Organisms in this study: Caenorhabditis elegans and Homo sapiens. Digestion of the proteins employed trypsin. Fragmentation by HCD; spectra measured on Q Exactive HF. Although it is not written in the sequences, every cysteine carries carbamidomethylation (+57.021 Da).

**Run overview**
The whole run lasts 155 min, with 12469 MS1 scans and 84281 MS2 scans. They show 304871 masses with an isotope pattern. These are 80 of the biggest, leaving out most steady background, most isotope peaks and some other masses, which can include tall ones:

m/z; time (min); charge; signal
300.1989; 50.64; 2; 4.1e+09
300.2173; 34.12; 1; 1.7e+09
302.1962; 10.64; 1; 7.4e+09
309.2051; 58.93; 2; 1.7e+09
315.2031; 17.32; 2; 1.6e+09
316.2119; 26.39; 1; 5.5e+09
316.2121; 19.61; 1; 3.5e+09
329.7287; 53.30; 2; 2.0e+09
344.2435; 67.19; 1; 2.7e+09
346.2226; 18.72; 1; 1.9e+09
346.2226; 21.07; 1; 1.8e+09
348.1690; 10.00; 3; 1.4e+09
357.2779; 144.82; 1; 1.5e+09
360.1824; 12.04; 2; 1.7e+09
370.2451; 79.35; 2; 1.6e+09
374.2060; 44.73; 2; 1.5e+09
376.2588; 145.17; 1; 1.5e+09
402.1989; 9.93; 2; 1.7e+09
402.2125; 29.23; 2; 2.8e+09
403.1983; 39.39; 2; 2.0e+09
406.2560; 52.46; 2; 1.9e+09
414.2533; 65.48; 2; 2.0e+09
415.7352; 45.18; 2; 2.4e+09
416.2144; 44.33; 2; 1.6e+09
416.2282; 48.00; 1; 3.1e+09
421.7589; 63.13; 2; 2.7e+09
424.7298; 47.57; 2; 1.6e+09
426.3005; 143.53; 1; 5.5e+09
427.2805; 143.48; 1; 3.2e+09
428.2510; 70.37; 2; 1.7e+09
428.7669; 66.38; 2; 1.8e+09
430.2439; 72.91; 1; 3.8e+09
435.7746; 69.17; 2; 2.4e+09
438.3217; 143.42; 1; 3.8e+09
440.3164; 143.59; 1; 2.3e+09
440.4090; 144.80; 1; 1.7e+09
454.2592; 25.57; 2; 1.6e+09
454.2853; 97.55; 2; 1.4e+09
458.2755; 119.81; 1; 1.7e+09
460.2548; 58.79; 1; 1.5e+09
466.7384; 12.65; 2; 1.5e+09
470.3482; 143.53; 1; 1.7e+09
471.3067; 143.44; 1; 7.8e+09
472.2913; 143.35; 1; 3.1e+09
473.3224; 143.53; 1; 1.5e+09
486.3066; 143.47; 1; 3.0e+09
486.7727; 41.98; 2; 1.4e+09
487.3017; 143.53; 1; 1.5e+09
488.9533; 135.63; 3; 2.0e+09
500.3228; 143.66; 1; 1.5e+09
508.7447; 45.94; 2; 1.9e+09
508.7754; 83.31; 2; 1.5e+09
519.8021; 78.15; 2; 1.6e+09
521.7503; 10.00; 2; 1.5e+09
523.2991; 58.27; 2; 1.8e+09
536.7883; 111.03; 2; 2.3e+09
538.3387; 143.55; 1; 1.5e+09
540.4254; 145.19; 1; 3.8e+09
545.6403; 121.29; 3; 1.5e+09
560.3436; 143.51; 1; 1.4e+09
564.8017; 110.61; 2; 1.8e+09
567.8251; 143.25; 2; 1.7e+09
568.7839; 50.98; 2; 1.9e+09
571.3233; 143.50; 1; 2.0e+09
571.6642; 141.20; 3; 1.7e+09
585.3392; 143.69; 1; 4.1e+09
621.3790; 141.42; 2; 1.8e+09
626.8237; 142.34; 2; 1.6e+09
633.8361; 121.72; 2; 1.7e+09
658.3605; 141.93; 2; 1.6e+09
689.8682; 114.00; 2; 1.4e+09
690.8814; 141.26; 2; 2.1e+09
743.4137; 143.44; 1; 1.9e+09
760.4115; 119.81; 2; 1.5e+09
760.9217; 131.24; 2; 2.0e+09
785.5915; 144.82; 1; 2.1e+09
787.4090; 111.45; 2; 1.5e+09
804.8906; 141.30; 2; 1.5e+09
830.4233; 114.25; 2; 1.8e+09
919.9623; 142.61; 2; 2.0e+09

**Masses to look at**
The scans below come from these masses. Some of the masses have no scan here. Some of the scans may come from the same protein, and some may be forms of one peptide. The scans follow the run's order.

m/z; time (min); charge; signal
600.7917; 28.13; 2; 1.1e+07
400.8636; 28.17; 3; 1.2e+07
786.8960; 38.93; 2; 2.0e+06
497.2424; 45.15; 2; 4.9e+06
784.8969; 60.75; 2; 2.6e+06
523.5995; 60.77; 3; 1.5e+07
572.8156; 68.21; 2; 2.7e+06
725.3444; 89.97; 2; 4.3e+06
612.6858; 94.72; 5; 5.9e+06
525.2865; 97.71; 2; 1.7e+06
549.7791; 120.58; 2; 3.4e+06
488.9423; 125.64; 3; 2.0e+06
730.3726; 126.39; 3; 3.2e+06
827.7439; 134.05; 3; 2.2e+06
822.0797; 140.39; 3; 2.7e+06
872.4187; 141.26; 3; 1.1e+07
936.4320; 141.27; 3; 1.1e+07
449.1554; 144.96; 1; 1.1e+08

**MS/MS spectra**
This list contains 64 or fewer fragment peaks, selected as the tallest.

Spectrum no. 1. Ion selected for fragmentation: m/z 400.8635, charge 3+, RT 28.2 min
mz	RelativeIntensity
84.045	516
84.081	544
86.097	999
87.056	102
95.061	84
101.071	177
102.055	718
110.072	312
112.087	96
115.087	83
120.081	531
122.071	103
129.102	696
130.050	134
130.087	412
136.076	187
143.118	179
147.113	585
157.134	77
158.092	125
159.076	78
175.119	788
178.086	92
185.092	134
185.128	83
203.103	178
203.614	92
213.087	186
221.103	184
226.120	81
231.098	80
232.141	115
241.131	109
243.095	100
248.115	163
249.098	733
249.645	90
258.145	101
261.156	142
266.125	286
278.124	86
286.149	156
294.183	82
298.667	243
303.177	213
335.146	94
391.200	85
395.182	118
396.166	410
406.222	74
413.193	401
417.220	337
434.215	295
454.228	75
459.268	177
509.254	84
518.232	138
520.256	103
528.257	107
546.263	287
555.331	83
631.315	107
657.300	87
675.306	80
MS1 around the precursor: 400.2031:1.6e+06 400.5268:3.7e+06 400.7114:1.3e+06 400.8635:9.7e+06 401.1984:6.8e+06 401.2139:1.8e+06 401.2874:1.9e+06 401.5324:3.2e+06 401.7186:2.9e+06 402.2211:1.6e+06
Ions assigned: {"imm(E-H2O)": 84.045, "imm(L/I)": 86.097, "imm(N)": 87.056, "a1": 101.071, "imm(E)": 102.055, "imm(H)": 110.072, "imm(R-NH3)": 112.087, "imm(F)": 120.081, "y1-NH3": 158.092, "y1": 175.119, "b2-H2O": 248.115, "b2-NH3": 249.098, "b2": 266.125, "y2-NH3": 286.149, "y2": 303.177, "b3-NH3": 396.166, "b3": 413.193, "y3": 417.220, "b4-NH3": 509.254, "y4-H2O": 528.257, "y4": 546.263, "y5-H2O": 657.300, "y5": 675.306}
Possible sequences:
1. QHFLEENQR (near certain, 99%)

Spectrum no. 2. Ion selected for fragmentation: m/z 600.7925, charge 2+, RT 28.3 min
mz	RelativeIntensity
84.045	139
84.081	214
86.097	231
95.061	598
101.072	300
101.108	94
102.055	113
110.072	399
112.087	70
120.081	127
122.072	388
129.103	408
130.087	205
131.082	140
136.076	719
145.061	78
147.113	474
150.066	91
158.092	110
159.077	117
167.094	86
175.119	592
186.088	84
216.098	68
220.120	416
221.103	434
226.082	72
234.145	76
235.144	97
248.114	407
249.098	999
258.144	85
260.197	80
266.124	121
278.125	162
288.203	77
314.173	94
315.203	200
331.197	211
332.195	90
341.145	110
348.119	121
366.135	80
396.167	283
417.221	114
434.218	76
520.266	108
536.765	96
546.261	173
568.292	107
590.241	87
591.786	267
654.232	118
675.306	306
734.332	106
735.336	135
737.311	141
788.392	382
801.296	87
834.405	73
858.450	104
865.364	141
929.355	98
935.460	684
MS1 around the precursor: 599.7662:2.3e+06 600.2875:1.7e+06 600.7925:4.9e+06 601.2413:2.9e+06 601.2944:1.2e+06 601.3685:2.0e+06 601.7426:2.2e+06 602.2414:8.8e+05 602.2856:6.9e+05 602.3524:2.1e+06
Same neutral mass as scan 1, at another charge and at about the same time. The peaks in common include that scan's b2, y1, y3, y4 and y5.
Ions assigned: {"imm(E-H2O)": 84.045, "imm(L/I)": 86.097, "a1": 101.072, "imm(E)": 102.055, "imm(H)": 110.072, "imm(R-NH3)": 112.087, "imm(F)": 120.081, "y1-NH3": 158.092, "y1": 175.119, "b2-H2O": 248.114, "b2-NH3": 249.098, "b2": 266.124, "b3-NH3": 396.167, "y3": 417.221, "y8(2+)": 536.765, "y4": 546.261, "precursor-H2O(2+)": 591.786, "y5": 675.306, "y6": 788.392, "y7": 935.460}
Possible sequences:
1. QHFLEENQR (near certain, 99%)

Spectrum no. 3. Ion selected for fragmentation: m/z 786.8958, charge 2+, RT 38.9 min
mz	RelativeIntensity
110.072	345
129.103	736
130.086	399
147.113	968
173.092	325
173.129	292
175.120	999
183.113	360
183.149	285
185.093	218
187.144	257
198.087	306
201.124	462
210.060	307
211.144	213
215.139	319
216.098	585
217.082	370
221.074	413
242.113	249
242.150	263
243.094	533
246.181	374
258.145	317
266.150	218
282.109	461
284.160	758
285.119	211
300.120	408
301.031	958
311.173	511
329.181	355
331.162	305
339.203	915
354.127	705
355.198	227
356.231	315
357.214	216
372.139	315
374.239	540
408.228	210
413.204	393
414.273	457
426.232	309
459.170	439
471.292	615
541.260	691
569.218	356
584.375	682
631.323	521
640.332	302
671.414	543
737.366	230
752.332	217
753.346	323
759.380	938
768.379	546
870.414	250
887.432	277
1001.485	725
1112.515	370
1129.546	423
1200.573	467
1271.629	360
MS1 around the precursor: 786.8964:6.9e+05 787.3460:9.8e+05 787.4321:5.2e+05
Ions assigned: {"y1-H2O": 129.103, "y1-NH3": 130.086, "y1": 147.113, "a2": 173.129, "b2-H2O": 183.113, "b2": 201.124, "y2": 246.181, "b3-H2O": 284.160, "int(STAA)": 331.162, "b4-H2O": 355.198, "y4": 414.273, "b5-H2O": 426.232, "y5": 471.292, "y6": 631.323, "y8": 759.380, "y9-NH3": 870.414, "y9": 887.432, "y10": 1001.485, "y11-NH3": 1112.515, "y11": 1129.546, "y12": 1200.573, "y13": 1271.629}
Possible sequences:
1. LSTAAQNQGACGPAVK (near certain, 99%)

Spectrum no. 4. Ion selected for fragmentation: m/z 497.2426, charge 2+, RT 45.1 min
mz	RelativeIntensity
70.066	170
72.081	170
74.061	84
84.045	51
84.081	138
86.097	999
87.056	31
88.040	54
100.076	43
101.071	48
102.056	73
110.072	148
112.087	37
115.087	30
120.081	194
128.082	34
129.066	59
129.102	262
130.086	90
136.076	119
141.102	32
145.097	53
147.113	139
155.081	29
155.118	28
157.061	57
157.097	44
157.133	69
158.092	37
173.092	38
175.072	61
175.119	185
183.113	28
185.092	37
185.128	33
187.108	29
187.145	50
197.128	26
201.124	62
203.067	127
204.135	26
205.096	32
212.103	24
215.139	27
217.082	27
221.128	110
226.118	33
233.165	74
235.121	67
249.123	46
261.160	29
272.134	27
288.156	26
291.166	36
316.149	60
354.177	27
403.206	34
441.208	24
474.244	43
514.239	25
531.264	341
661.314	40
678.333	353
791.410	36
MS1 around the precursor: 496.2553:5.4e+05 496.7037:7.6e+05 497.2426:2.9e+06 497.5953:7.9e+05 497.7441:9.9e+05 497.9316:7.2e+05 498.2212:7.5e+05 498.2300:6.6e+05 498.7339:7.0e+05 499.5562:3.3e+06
Ions assigned: {"imm(L/I)": 86.097, "imm(N)": 87.056, "imm(D)": 88.040, "int(GA-CO)": 101.071, "imm(R-NH3)": 112.087, "imm(F)": 120.081, "int(GA)": 129.066, "y1-NH3": 158.092, "a2": 175.072, "y1": 175.119, "b2": 203.067, "int(FG)": 205.096, "int(IF-CO)": 233.165, "int(IF)": 261.160, "y2-NH3": 272.134, "a3": 288.156, "b3": 316.149, "y3": 403.206, "y4": 474.244, "y5-NH3": 514.239, "y5": 531.264, "y6": 678.333, "y7": 791.410}
Possible sequences:
1. SDIFGANNR (near certain, 99%)

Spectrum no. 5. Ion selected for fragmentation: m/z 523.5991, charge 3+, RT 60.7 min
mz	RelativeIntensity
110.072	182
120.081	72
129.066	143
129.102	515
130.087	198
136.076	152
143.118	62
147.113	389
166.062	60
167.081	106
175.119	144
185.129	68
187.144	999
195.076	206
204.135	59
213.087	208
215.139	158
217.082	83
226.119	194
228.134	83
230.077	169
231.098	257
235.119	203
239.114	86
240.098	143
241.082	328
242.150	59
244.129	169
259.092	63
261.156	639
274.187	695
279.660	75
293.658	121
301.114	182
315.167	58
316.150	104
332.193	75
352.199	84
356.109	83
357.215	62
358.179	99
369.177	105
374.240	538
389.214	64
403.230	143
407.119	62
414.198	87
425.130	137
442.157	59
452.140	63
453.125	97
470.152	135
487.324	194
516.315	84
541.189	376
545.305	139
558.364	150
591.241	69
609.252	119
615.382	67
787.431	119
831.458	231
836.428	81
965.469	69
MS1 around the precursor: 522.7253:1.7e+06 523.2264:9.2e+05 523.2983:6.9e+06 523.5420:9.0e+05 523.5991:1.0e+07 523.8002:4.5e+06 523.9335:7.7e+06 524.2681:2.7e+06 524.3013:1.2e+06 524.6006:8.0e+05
Ions assigned: {"imm(H)": 110.072, "imm(Y)": 136.076, "y1": 175.119, "b2-H2O": 239.114, "b2-NH3": 240.098, "y2": 274.187, "b5-H2O(2+)": 293.658, "b3-H2O": 352.199, "b6-H2O(2+)": 358.179, "y3": 389.214, "y5": 545.305, "y7": 836.428, "y8": 965.469}
Possible sequences:
1. QQIPHEYQGVDVR (near certain, 99%)

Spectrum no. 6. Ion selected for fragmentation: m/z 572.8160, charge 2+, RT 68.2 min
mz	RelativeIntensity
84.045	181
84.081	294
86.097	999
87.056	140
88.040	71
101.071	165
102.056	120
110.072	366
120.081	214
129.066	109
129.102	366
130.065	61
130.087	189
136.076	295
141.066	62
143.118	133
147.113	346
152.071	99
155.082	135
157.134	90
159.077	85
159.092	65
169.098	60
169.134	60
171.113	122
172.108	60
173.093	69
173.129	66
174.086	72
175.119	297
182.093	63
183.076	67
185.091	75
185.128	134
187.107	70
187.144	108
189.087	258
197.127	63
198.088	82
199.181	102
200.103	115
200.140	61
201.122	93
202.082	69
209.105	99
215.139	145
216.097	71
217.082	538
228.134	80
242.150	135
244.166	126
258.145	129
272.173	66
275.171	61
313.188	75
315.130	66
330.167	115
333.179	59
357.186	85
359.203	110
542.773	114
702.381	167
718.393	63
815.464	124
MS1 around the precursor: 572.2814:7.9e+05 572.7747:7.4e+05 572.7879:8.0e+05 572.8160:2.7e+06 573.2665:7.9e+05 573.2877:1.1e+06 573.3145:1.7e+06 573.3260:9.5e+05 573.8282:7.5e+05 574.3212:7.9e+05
Ions assigned: {"imm(E-H2O)": 84.045, "imm(K-NH3)": 84.081, "imm(L/I)": 86.097, "imm(N)": 87.056, "imm(Q)": 101.071, "imm(E)": 102.056, "y1-H2O": 129.102, "y1-NH3": 130.087, "y1": 147.113, "a2": 189.087, "b2": 217.082, "y2-NH3": 258.145, "y2": 275.171, "int(AEN)": 315.130, "b3": 330.167, "y6": 702.381, "y7": 815.464}
Possible sequences:
1. SEILAENLQK (near certain, 99%)

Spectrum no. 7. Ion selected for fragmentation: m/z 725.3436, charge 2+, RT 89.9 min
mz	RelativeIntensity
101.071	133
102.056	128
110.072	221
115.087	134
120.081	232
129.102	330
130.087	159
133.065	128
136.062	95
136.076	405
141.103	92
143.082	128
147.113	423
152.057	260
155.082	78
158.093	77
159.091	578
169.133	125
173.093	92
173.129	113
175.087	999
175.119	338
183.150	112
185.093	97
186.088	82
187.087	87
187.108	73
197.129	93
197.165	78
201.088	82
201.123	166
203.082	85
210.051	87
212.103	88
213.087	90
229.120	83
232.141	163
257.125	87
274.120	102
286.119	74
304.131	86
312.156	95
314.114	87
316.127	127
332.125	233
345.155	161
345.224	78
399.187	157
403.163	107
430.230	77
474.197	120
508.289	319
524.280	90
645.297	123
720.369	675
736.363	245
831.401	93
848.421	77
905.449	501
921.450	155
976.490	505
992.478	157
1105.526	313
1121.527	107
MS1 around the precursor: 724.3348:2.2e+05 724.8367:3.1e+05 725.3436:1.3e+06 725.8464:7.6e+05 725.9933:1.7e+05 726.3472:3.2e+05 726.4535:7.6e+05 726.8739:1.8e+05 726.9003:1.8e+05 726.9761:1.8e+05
Ions assigned: {"imm(Q)": 101.071, "imm(E)": 102.056, "a2": 115.087, "imm(Y)": 136.076, "b2": 143.082, "y1-NH3": 158.093, "imm(W)": 159.091, "int(EA-CO)": 173.093, "y1": 175.119, "int(PD-CO)": 185.093, "int(GQ)": 186.088, "int(EA)": 201.088, "int(PD)": 213.087, "y2": 232.141, "int(AGQ)": 257.125, "int(AW(+15.99))": 274.120, "int(W(+15.99)E-CO)": 304.131, "int(W(+15.99)E-H2O)": 314.114, "int(W(+15.99)E)": 332.125, "b3": 345.155, "y3": 345.224, "int(AW(+15.99)E)": 403.163, "b4": 474.197, "y4": 508.289, "y11-H2O(2+)": 645.297, "y6": 720.369, "y7-NH3": 831.401, "y7": 848.421, "y8": 905.449, "y9": 976.490, "y10": 1105.526}
Possible sequences:
1. AAW(+15.99)EAGQPDYLGR (very likely, 90%)

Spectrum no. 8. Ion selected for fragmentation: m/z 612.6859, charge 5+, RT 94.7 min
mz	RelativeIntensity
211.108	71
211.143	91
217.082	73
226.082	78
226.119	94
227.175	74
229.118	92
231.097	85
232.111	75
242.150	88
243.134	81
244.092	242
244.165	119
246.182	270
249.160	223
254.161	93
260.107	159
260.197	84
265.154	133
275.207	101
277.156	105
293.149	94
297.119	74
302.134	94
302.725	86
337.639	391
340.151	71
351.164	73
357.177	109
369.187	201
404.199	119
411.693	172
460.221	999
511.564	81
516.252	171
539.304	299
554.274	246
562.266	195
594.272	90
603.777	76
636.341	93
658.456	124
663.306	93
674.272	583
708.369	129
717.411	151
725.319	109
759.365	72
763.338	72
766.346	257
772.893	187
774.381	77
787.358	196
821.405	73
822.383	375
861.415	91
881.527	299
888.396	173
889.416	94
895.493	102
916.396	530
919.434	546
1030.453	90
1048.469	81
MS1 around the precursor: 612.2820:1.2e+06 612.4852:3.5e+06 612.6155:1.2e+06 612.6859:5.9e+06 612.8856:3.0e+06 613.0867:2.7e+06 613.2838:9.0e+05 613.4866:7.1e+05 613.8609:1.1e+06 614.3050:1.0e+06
Ions assigned: none made
Possible sequences: unassigned

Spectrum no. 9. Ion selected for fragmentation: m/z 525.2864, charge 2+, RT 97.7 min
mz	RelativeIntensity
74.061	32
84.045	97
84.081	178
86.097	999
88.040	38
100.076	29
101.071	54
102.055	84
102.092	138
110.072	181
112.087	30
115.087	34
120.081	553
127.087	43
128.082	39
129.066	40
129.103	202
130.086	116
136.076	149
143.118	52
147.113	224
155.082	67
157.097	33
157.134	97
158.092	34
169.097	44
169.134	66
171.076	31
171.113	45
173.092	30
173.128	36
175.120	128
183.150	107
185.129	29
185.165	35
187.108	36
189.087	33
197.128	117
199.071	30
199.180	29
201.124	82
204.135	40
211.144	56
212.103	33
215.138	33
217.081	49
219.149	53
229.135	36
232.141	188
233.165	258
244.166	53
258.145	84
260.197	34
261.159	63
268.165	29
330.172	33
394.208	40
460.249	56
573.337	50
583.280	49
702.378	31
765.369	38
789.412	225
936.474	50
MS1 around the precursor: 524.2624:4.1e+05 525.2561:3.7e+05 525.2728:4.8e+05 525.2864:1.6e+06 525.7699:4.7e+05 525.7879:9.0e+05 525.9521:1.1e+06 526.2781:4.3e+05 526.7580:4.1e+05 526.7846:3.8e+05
Ions assigned: {"imm(E-H2O)": 84.045, "imm(L/I)": 86.097, "imm(D)": 88.040, "imm(E)": 102.055, "imm(R-NH3)": 112.087, "imm(F)": 120.081, "y1-NH3": 158.092, "y1": 175.120, "int(SE-CO)": 189.087, "int(SE-H2O)": 199.071, "int(SE)": 217.081, "y2": 232.141, "a2": 233.165, "b2": 261.159, "y4": 460.249, "y5": 573.337, "y6": 702.378, "y7": 789.412, "y8": 936.474}
Possible sequences:
1. IFSEIIDGR (near certain, 99%)

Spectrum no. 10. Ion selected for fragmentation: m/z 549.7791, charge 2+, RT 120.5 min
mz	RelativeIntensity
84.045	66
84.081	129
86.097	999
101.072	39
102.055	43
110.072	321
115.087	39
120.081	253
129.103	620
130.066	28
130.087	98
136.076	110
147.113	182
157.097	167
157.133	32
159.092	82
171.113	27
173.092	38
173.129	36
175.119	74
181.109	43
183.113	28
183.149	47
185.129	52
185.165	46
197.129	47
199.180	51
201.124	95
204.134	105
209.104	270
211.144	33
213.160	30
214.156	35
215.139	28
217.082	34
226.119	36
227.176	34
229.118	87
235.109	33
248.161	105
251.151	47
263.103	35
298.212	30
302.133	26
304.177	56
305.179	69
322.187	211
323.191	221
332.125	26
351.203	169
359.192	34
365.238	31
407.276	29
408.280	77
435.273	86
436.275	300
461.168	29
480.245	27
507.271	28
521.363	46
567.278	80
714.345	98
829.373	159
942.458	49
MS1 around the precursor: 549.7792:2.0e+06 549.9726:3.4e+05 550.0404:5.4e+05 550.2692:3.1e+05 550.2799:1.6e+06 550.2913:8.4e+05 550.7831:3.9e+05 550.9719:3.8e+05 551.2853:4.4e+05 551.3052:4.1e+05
Ions assigned: {"imm(E-H2O)": 84.045, "imm(K-NH3)": 84.081, "imm(L/I)": 86.097, "imm(E)": 102.055, "imm(F)": 120.081, "a2": 129.103, "y1-NH3": 130.087, "y1": 147.113, "b2": 157.097, "int(VI-CO)": 185.165, "int(ID-CO)": 201.124, "y2": 204.134, "int(VI)": 213.160, "int(SE)": 217.082, "int(ID)": 229.118, "int(FS)": 235.109, "int(DF)": 263.103, "y3": 351.203, "y4": 480.245, "y5": 567.278, "y6": 714.345, "y7": 829.373, "y8": 942.458}
Possible sequences:
1. GVIDFSEFGK (near certain, 99%)

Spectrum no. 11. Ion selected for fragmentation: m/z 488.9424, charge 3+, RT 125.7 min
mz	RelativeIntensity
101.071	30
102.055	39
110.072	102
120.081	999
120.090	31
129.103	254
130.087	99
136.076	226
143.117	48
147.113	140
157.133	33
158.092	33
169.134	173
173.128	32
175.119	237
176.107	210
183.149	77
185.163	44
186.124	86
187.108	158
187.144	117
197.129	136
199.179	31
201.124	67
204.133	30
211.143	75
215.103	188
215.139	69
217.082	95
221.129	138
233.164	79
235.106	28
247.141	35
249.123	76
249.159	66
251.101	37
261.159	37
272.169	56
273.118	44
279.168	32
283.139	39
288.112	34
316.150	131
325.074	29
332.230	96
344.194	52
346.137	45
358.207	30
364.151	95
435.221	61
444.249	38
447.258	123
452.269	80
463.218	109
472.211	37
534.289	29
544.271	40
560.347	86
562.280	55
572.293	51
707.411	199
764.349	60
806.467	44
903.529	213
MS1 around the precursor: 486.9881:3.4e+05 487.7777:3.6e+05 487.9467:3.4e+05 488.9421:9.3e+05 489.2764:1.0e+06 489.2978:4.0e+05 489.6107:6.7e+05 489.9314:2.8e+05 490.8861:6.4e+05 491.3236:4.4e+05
Ions assigned: {"imm(F)": 120.081, "y1-H2O": 129.103, "y1-NH3": 130.087, "y1": 147.113, "int(VP-CO)": 169.134, "int(GK)": 186.124, "int(DV-CO)": 187.108, "int(VP)": 197.129, "int(DV)": 215.103, "int(TD)": 217.082, "a2": 221.129, "int(FL-CO)": 233.164, "b2": 249.123, "int(FL)": 261.159, "int(TDV)": 316.150, "y3": 332.230, "b3-H2O": 346.137, "b3": 364.151, "y4": 447.258, "y8(2+)": 452.269, "b4": 463.218, "b5-H2O": 544.271, "y5": 560.347, "b5": 562.280, "y6": 707.411, "y7": 806.467, "y8": 903.529}
Possible sequences:
1. FTDVVPVFLDGKK (near certain, 99%)

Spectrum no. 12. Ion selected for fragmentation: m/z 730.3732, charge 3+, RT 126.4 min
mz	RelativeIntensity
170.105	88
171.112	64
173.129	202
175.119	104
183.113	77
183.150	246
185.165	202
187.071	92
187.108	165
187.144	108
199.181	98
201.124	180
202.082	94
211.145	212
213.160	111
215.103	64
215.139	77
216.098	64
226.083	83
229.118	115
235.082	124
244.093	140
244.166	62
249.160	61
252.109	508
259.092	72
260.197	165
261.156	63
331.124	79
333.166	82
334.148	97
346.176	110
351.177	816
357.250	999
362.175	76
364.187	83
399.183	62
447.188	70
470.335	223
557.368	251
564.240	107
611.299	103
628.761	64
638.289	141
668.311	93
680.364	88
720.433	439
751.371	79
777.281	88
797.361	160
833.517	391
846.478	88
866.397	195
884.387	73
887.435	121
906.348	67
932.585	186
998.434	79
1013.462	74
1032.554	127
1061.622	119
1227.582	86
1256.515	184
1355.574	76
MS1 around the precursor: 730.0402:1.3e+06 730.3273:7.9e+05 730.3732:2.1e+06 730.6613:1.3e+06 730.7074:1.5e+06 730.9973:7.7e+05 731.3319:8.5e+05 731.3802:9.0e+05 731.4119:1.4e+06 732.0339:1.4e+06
Ions assigned: {"int(SL-CO)": 173.129, "int(SL-H2O)": 183.113, "int(LP-CO)": 183.150, "int(VL-CO)": 185.165, "int(GE)": 187.071, "int(SL)": 201.124, "int(SN)": 202.082, "int(LP)": 211.145, "int(VL)": 213.160, "int(NE-CO)": 216.098, "int(NE-H2O)": 226.083, "int(EV)": 229.118, "b2-NH3": 235.082, "int(NE)": 244.093, "b2": 252.109, "int(EE)": 259.092, "y2": 260.197, "int(ESN)": 331.124, "b3-H2O": 333.166, "b3-NH3": 334.148, "int(LYS-H2O)": 346.176, "b3": 351.177, "y3": 357.250, "int(LYS)": 364.187, "b7(2+)": 399.183, "int(PYGE)": 447.188, "y4": 470.335, "y5": 557.368, "b10(2+)": 564.240, "b5": 611.299, "b11(2+)": 628.761, "b6": 668.311, "y6": 720.433, "b7": 797.361, "y7": 833.517, "b8": 884.387, "y8": 932.585, "b9": 998.434, "y9": 1061.622, "b11": 1256.515, "b12": 1355.574}
Possible sequences:
1. NHVPYGESNEEVLYSLPIK as its M+1 isotope (near certain, 99%)

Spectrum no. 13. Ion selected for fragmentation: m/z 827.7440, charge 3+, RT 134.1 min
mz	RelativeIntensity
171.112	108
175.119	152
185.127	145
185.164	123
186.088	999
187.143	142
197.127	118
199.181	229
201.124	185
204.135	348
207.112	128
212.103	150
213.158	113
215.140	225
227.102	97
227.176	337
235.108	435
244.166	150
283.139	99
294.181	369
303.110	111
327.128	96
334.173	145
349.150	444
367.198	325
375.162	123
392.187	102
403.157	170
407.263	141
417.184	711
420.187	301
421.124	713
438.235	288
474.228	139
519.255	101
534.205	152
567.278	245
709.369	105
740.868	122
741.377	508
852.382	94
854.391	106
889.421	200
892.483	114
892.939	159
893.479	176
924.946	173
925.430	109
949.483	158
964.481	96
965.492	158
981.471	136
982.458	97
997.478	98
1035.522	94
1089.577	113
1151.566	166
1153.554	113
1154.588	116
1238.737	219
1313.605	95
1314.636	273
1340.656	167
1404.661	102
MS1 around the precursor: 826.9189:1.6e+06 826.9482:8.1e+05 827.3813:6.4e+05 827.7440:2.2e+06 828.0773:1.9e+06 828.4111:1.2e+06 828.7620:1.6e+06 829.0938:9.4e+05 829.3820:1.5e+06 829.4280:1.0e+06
Ions assigned: {"b2": 186.088, "y2": 204.135, "int(AAC)": 303.110, "int(YAV)": 334.173, "b3": 349.150, "y3": 367.198, "b4-NH3": 403.157, "b4": 420.187, "y4": 438.235, "b5": 519.255, "y5": 567.278, "y18(2+)": 889.421, "y19-CH4SO(2+)": 892.939, "y19(2+)": 924.946}
Possible sequences:
1. GQYAVIAACAAGGHGVGM(+15.99)LIEAYGK as its M+1 isotope (likely, 70%)
2. GQYAVIAACAAGGH(+15.99)GVGMLIEAYGK as its M+1 isotope (long shot, 20%)

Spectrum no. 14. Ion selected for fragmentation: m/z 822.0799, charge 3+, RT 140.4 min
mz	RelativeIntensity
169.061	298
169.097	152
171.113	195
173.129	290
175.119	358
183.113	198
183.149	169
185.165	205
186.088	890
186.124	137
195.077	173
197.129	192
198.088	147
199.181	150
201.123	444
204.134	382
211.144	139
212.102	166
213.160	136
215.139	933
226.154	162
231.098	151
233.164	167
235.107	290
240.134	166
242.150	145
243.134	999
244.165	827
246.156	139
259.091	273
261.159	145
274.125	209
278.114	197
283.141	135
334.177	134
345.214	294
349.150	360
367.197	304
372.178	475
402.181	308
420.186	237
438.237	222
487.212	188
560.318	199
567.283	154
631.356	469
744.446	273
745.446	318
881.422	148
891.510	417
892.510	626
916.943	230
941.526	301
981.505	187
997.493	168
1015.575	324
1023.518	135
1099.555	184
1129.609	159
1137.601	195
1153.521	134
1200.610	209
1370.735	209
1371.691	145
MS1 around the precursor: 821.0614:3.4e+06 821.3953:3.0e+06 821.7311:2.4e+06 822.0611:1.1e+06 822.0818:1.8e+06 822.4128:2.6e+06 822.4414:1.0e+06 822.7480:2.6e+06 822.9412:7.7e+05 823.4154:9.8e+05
Ions assigned: {"b2-NH3": 169.061, "b2": 186.088, "y2-H2O": 186.124, "y2": 204.134, "int(YAV)": 334.177, "b3": 349.150, "y3": 367.197, "b4-H2O": 402.181, "b4": 420.186, "y4": 438.237, "y5": 567.283, "y18(2+)": 881.422, "y19(2+)": 916.943, "y9": 981.505, "y11": 1137.601}
Possible sequences:
1. GQYAVIAACAAGGHGVGMLIEAYGK (very likely, 90%)

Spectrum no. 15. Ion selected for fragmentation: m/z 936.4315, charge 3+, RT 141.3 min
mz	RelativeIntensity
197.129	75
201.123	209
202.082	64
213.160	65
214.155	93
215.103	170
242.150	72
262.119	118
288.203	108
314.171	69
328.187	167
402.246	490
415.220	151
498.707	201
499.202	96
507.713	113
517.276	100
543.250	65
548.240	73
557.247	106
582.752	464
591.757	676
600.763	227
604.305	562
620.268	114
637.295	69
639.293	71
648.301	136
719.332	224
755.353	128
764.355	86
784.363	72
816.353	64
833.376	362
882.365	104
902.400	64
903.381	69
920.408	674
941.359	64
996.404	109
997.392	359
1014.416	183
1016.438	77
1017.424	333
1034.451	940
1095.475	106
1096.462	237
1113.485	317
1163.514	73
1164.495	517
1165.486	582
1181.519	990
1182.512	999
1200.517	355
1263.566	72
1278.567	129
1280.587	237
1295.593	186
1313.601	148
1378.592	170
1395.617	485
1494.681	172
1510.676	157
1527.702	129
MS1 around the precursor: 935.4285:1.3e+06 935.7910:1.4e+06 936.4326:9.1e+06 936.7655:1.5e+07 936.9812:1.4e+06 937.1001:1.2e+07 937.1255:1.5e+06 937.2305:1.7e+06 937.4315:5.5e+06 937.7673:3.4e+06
Ions assigned: {"int(SI)": 201.123, "int(NS)": 202.082, "int(IV)": 213.160, "a2": 214.155, "int(DV)": 215.103, "b2": 242.150, "int(FN)": 262.119, "y2": 288.203, "int(VDV)": 314.171, "int(IVD)": 328.187, "y3": 402.246, "int(DVSI)": 415.220, "b8-H2O(2+)": 498.707, "b8-NH3(2+)": 499.202, "b8(2+)": 507.713, "y4": 517.276, "b9-H2O(2+)": 548.240, "b9(2+)": 557.247, "y10-NH3(2+)": 582.752, "b10-H2O(2+)": 591.757, "b10(2+)": 600.763, "y5": 604.305, "b5-NH3": 620.268, "b5": 637.295, "b11-H2O(2+)": 648.301, "y6": 719.332, "b13-H2O(2+)": 755.353, "b13(2+)": 764.355, "b6": 784.363, "y7-NH3": 816.353, "y7": 833.376, "b7-NH3": 882.365, "y8-H2O": 902.400, "y8-NH3": 903.381, "y8": 920.408, "b8-H2O": 996.404, "b8-NH3": 997.392, "b8": 1014.416, "y9-H2O": 1016.438, "y9-NH3": 1017.424, "y9": 1034.451, "b9-H2O": 1095.475, "b9-NH3": 1096.462, "b9": 1113.485, "y10-H2O": 1163.514, "y10-NH3": 1164.495, "y10": 1181.519, "b10-H2O": 1182.512, "b10": 1200.517, "y11-NH3": 1263.566, "y11": 1280.587, "b11-H2O": 1295.593, "b11": 1313.601, "y12-NH3": 1378.592, "y12": 1395.617, "y13": 1494.681, "b13-NH3": 1510.676, "b13": 1527.702}
Possible sequences:
1. QLEEHFDDVSIVDVFNSNDSDNLR (near certain, 99%)

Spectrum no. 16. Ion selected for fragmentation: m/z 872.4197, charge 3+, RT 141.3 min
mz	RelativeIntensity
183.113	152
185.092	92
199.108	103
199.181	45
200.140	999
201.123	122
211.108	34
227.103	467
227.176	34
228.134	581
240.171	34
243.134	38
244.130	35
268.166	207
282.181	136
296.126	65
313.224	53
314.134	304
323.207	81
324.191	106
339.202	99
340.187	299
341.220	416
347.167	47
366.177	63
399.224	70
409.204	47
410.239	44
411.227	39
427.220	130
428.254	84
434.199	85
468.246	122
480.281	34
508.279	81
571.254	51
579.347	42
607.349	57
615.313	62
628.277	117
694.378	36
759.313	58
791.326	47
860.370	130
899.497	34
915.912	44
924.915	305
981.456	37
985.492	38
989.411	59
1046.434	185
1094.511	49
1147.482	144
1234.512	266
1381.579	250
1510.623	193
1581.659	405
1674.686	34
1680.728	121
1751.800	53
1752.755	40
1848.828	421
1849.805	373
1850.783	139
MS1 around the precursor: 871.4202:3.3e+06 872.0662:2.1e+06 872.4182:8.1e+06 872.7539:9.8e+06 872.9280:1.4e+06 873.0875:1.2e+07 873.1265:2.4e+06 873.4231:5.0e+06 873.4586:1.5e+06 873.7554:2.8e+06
Ions assigned: {"int(LS-H2O)": 183.113, "int(SP)": 185.092, "int(PE-CO)": 199.108, "int(LL-CO)": 199.181, "a2": 200.140, "int(LS)": 201.123, "b2-NH3": 211.108, "int(PE)": 227.103, "int(LL)": 227.176, "b2": 228.134, "int(EL)": 243.134, "int(PAV)": 268.166, "int(LPA)": 282.181, "int(SPE-H2O)": 296.126, "a3": 313.224, "int(SPE)": 314.134, "b3-H2O": 323.207, "b3-NH3": 324.191, "int(PAVA)": 339.202, "int(PEL)": 340.187, "b3": 341.220, "y3": 347.167, "b4-H2O": 410.239, "b4-NH3": 411.227, "int(LSPE)": 427.220, "b4": 428.254, "y4": 434.199, "int(PAVAE)": 468.246, "b5-NH3": 508.279, "y5": 571.254, "int(PELPAV)": 607.349, "int(PAVAEF)": 615.313, "y6": 628.277, "y7": 759.313, "y15(2+)": 791.326, "y8": 860.370, "y18-H2O(2+)": 915.912, "y18(2+)": 924.915, "y19(2+)": 981.456, "y9": 989.411, "y10": 1046.434, "y21(2+)": 1094.511, "y11": 1147.482, "y12": 1234.512, "y13": 1381.579, "y14": 1510.623, "y15": 1581.659, "y16": 1680.728, "y18": 1848.828}
Possible sequences:
1. NLLSPELPAVAEFSTGETMGHSGDR (near certain, 99%)

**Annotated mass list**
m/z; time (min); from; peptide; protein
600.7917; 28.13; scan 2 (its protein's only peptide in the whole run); QHFLEENQR; Transmembrane protein (Q9XVI1) (rests on one peptide)
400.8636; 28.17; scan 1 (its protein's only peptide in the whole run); QHFLEENQR; Transmembrane protein (Q9XVI1) (rests on one peptide)
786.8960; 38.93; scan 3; LSTAAQNQGACGPAVK; dlat-2
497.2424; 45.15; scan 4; SDIFGANNR; dlat-2
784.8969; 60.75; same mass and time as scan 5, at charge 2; QQIPHEYQGVDVR; dlat-2
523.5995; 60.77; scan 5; QQIPHEYQGVDVR; dlat-2
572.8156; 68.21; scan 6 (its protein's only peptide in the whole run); SEILAENLQK; RNA polymerase II-associated protein 1 N-terminal domain-containing protein (H2L086) (rests on one peptide)
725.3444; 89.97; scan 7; AAW(+15.99)EAGQPDYLGR; gyg-1
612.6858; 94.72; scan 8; unknown; -
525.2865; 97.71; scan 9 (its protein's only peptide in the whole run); IFSEIIDGR; C02F5.10 (rests on one peptide)
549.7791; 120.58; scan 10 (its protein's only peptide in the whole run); GVIDFSEFGK; pitr-1 (rests on one peptide)
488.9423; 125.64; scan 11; FTDVVPVFLDGKK; hadb-1
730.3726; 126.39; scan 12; NHVPYGESNEEVLYSLPIK as its M+1 isotope; ani-2
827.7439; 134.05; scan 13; GQYAVIAACAAGGHGVGM(+15.99)LIEAYGK as its M+1 isotope (site uncertain); hadb-1
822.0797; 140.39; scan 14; GQYAVIAACAAGGHGVGMLIEAYGK; hadb-1
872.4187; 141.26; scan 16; NLLSPELPAVAEFSTGETMGHSGDR; hadb-1
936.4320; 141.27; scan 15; QLEEHFDDVSIVDVFNSNDSDNLR; gyg-1
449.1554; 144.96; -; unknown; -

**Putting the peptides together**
- Scans 3, 4 and 5: 3 peptides of 2-oxoacid dehydrogenase acyltransferase catalytic domain-containing protein (dlat-2, O45279). These scans cover residues 11-26, 87-95 and 121-133 of its 337 residues.
- Scans 7 and 15: 2 peptides of Glycogenin-1 (gyg-1, H2KYQ5). These scans cover residues 49-72 and 401-413 of its 429 residues.
- Scans 11, 13, 14 and 16: 3 peptides of Probable 3-ketoacyl-CoA thiolase (hadb-1, P34255). These scans cover residues 177-201, 233-245 and 424-448 of its 448 residues.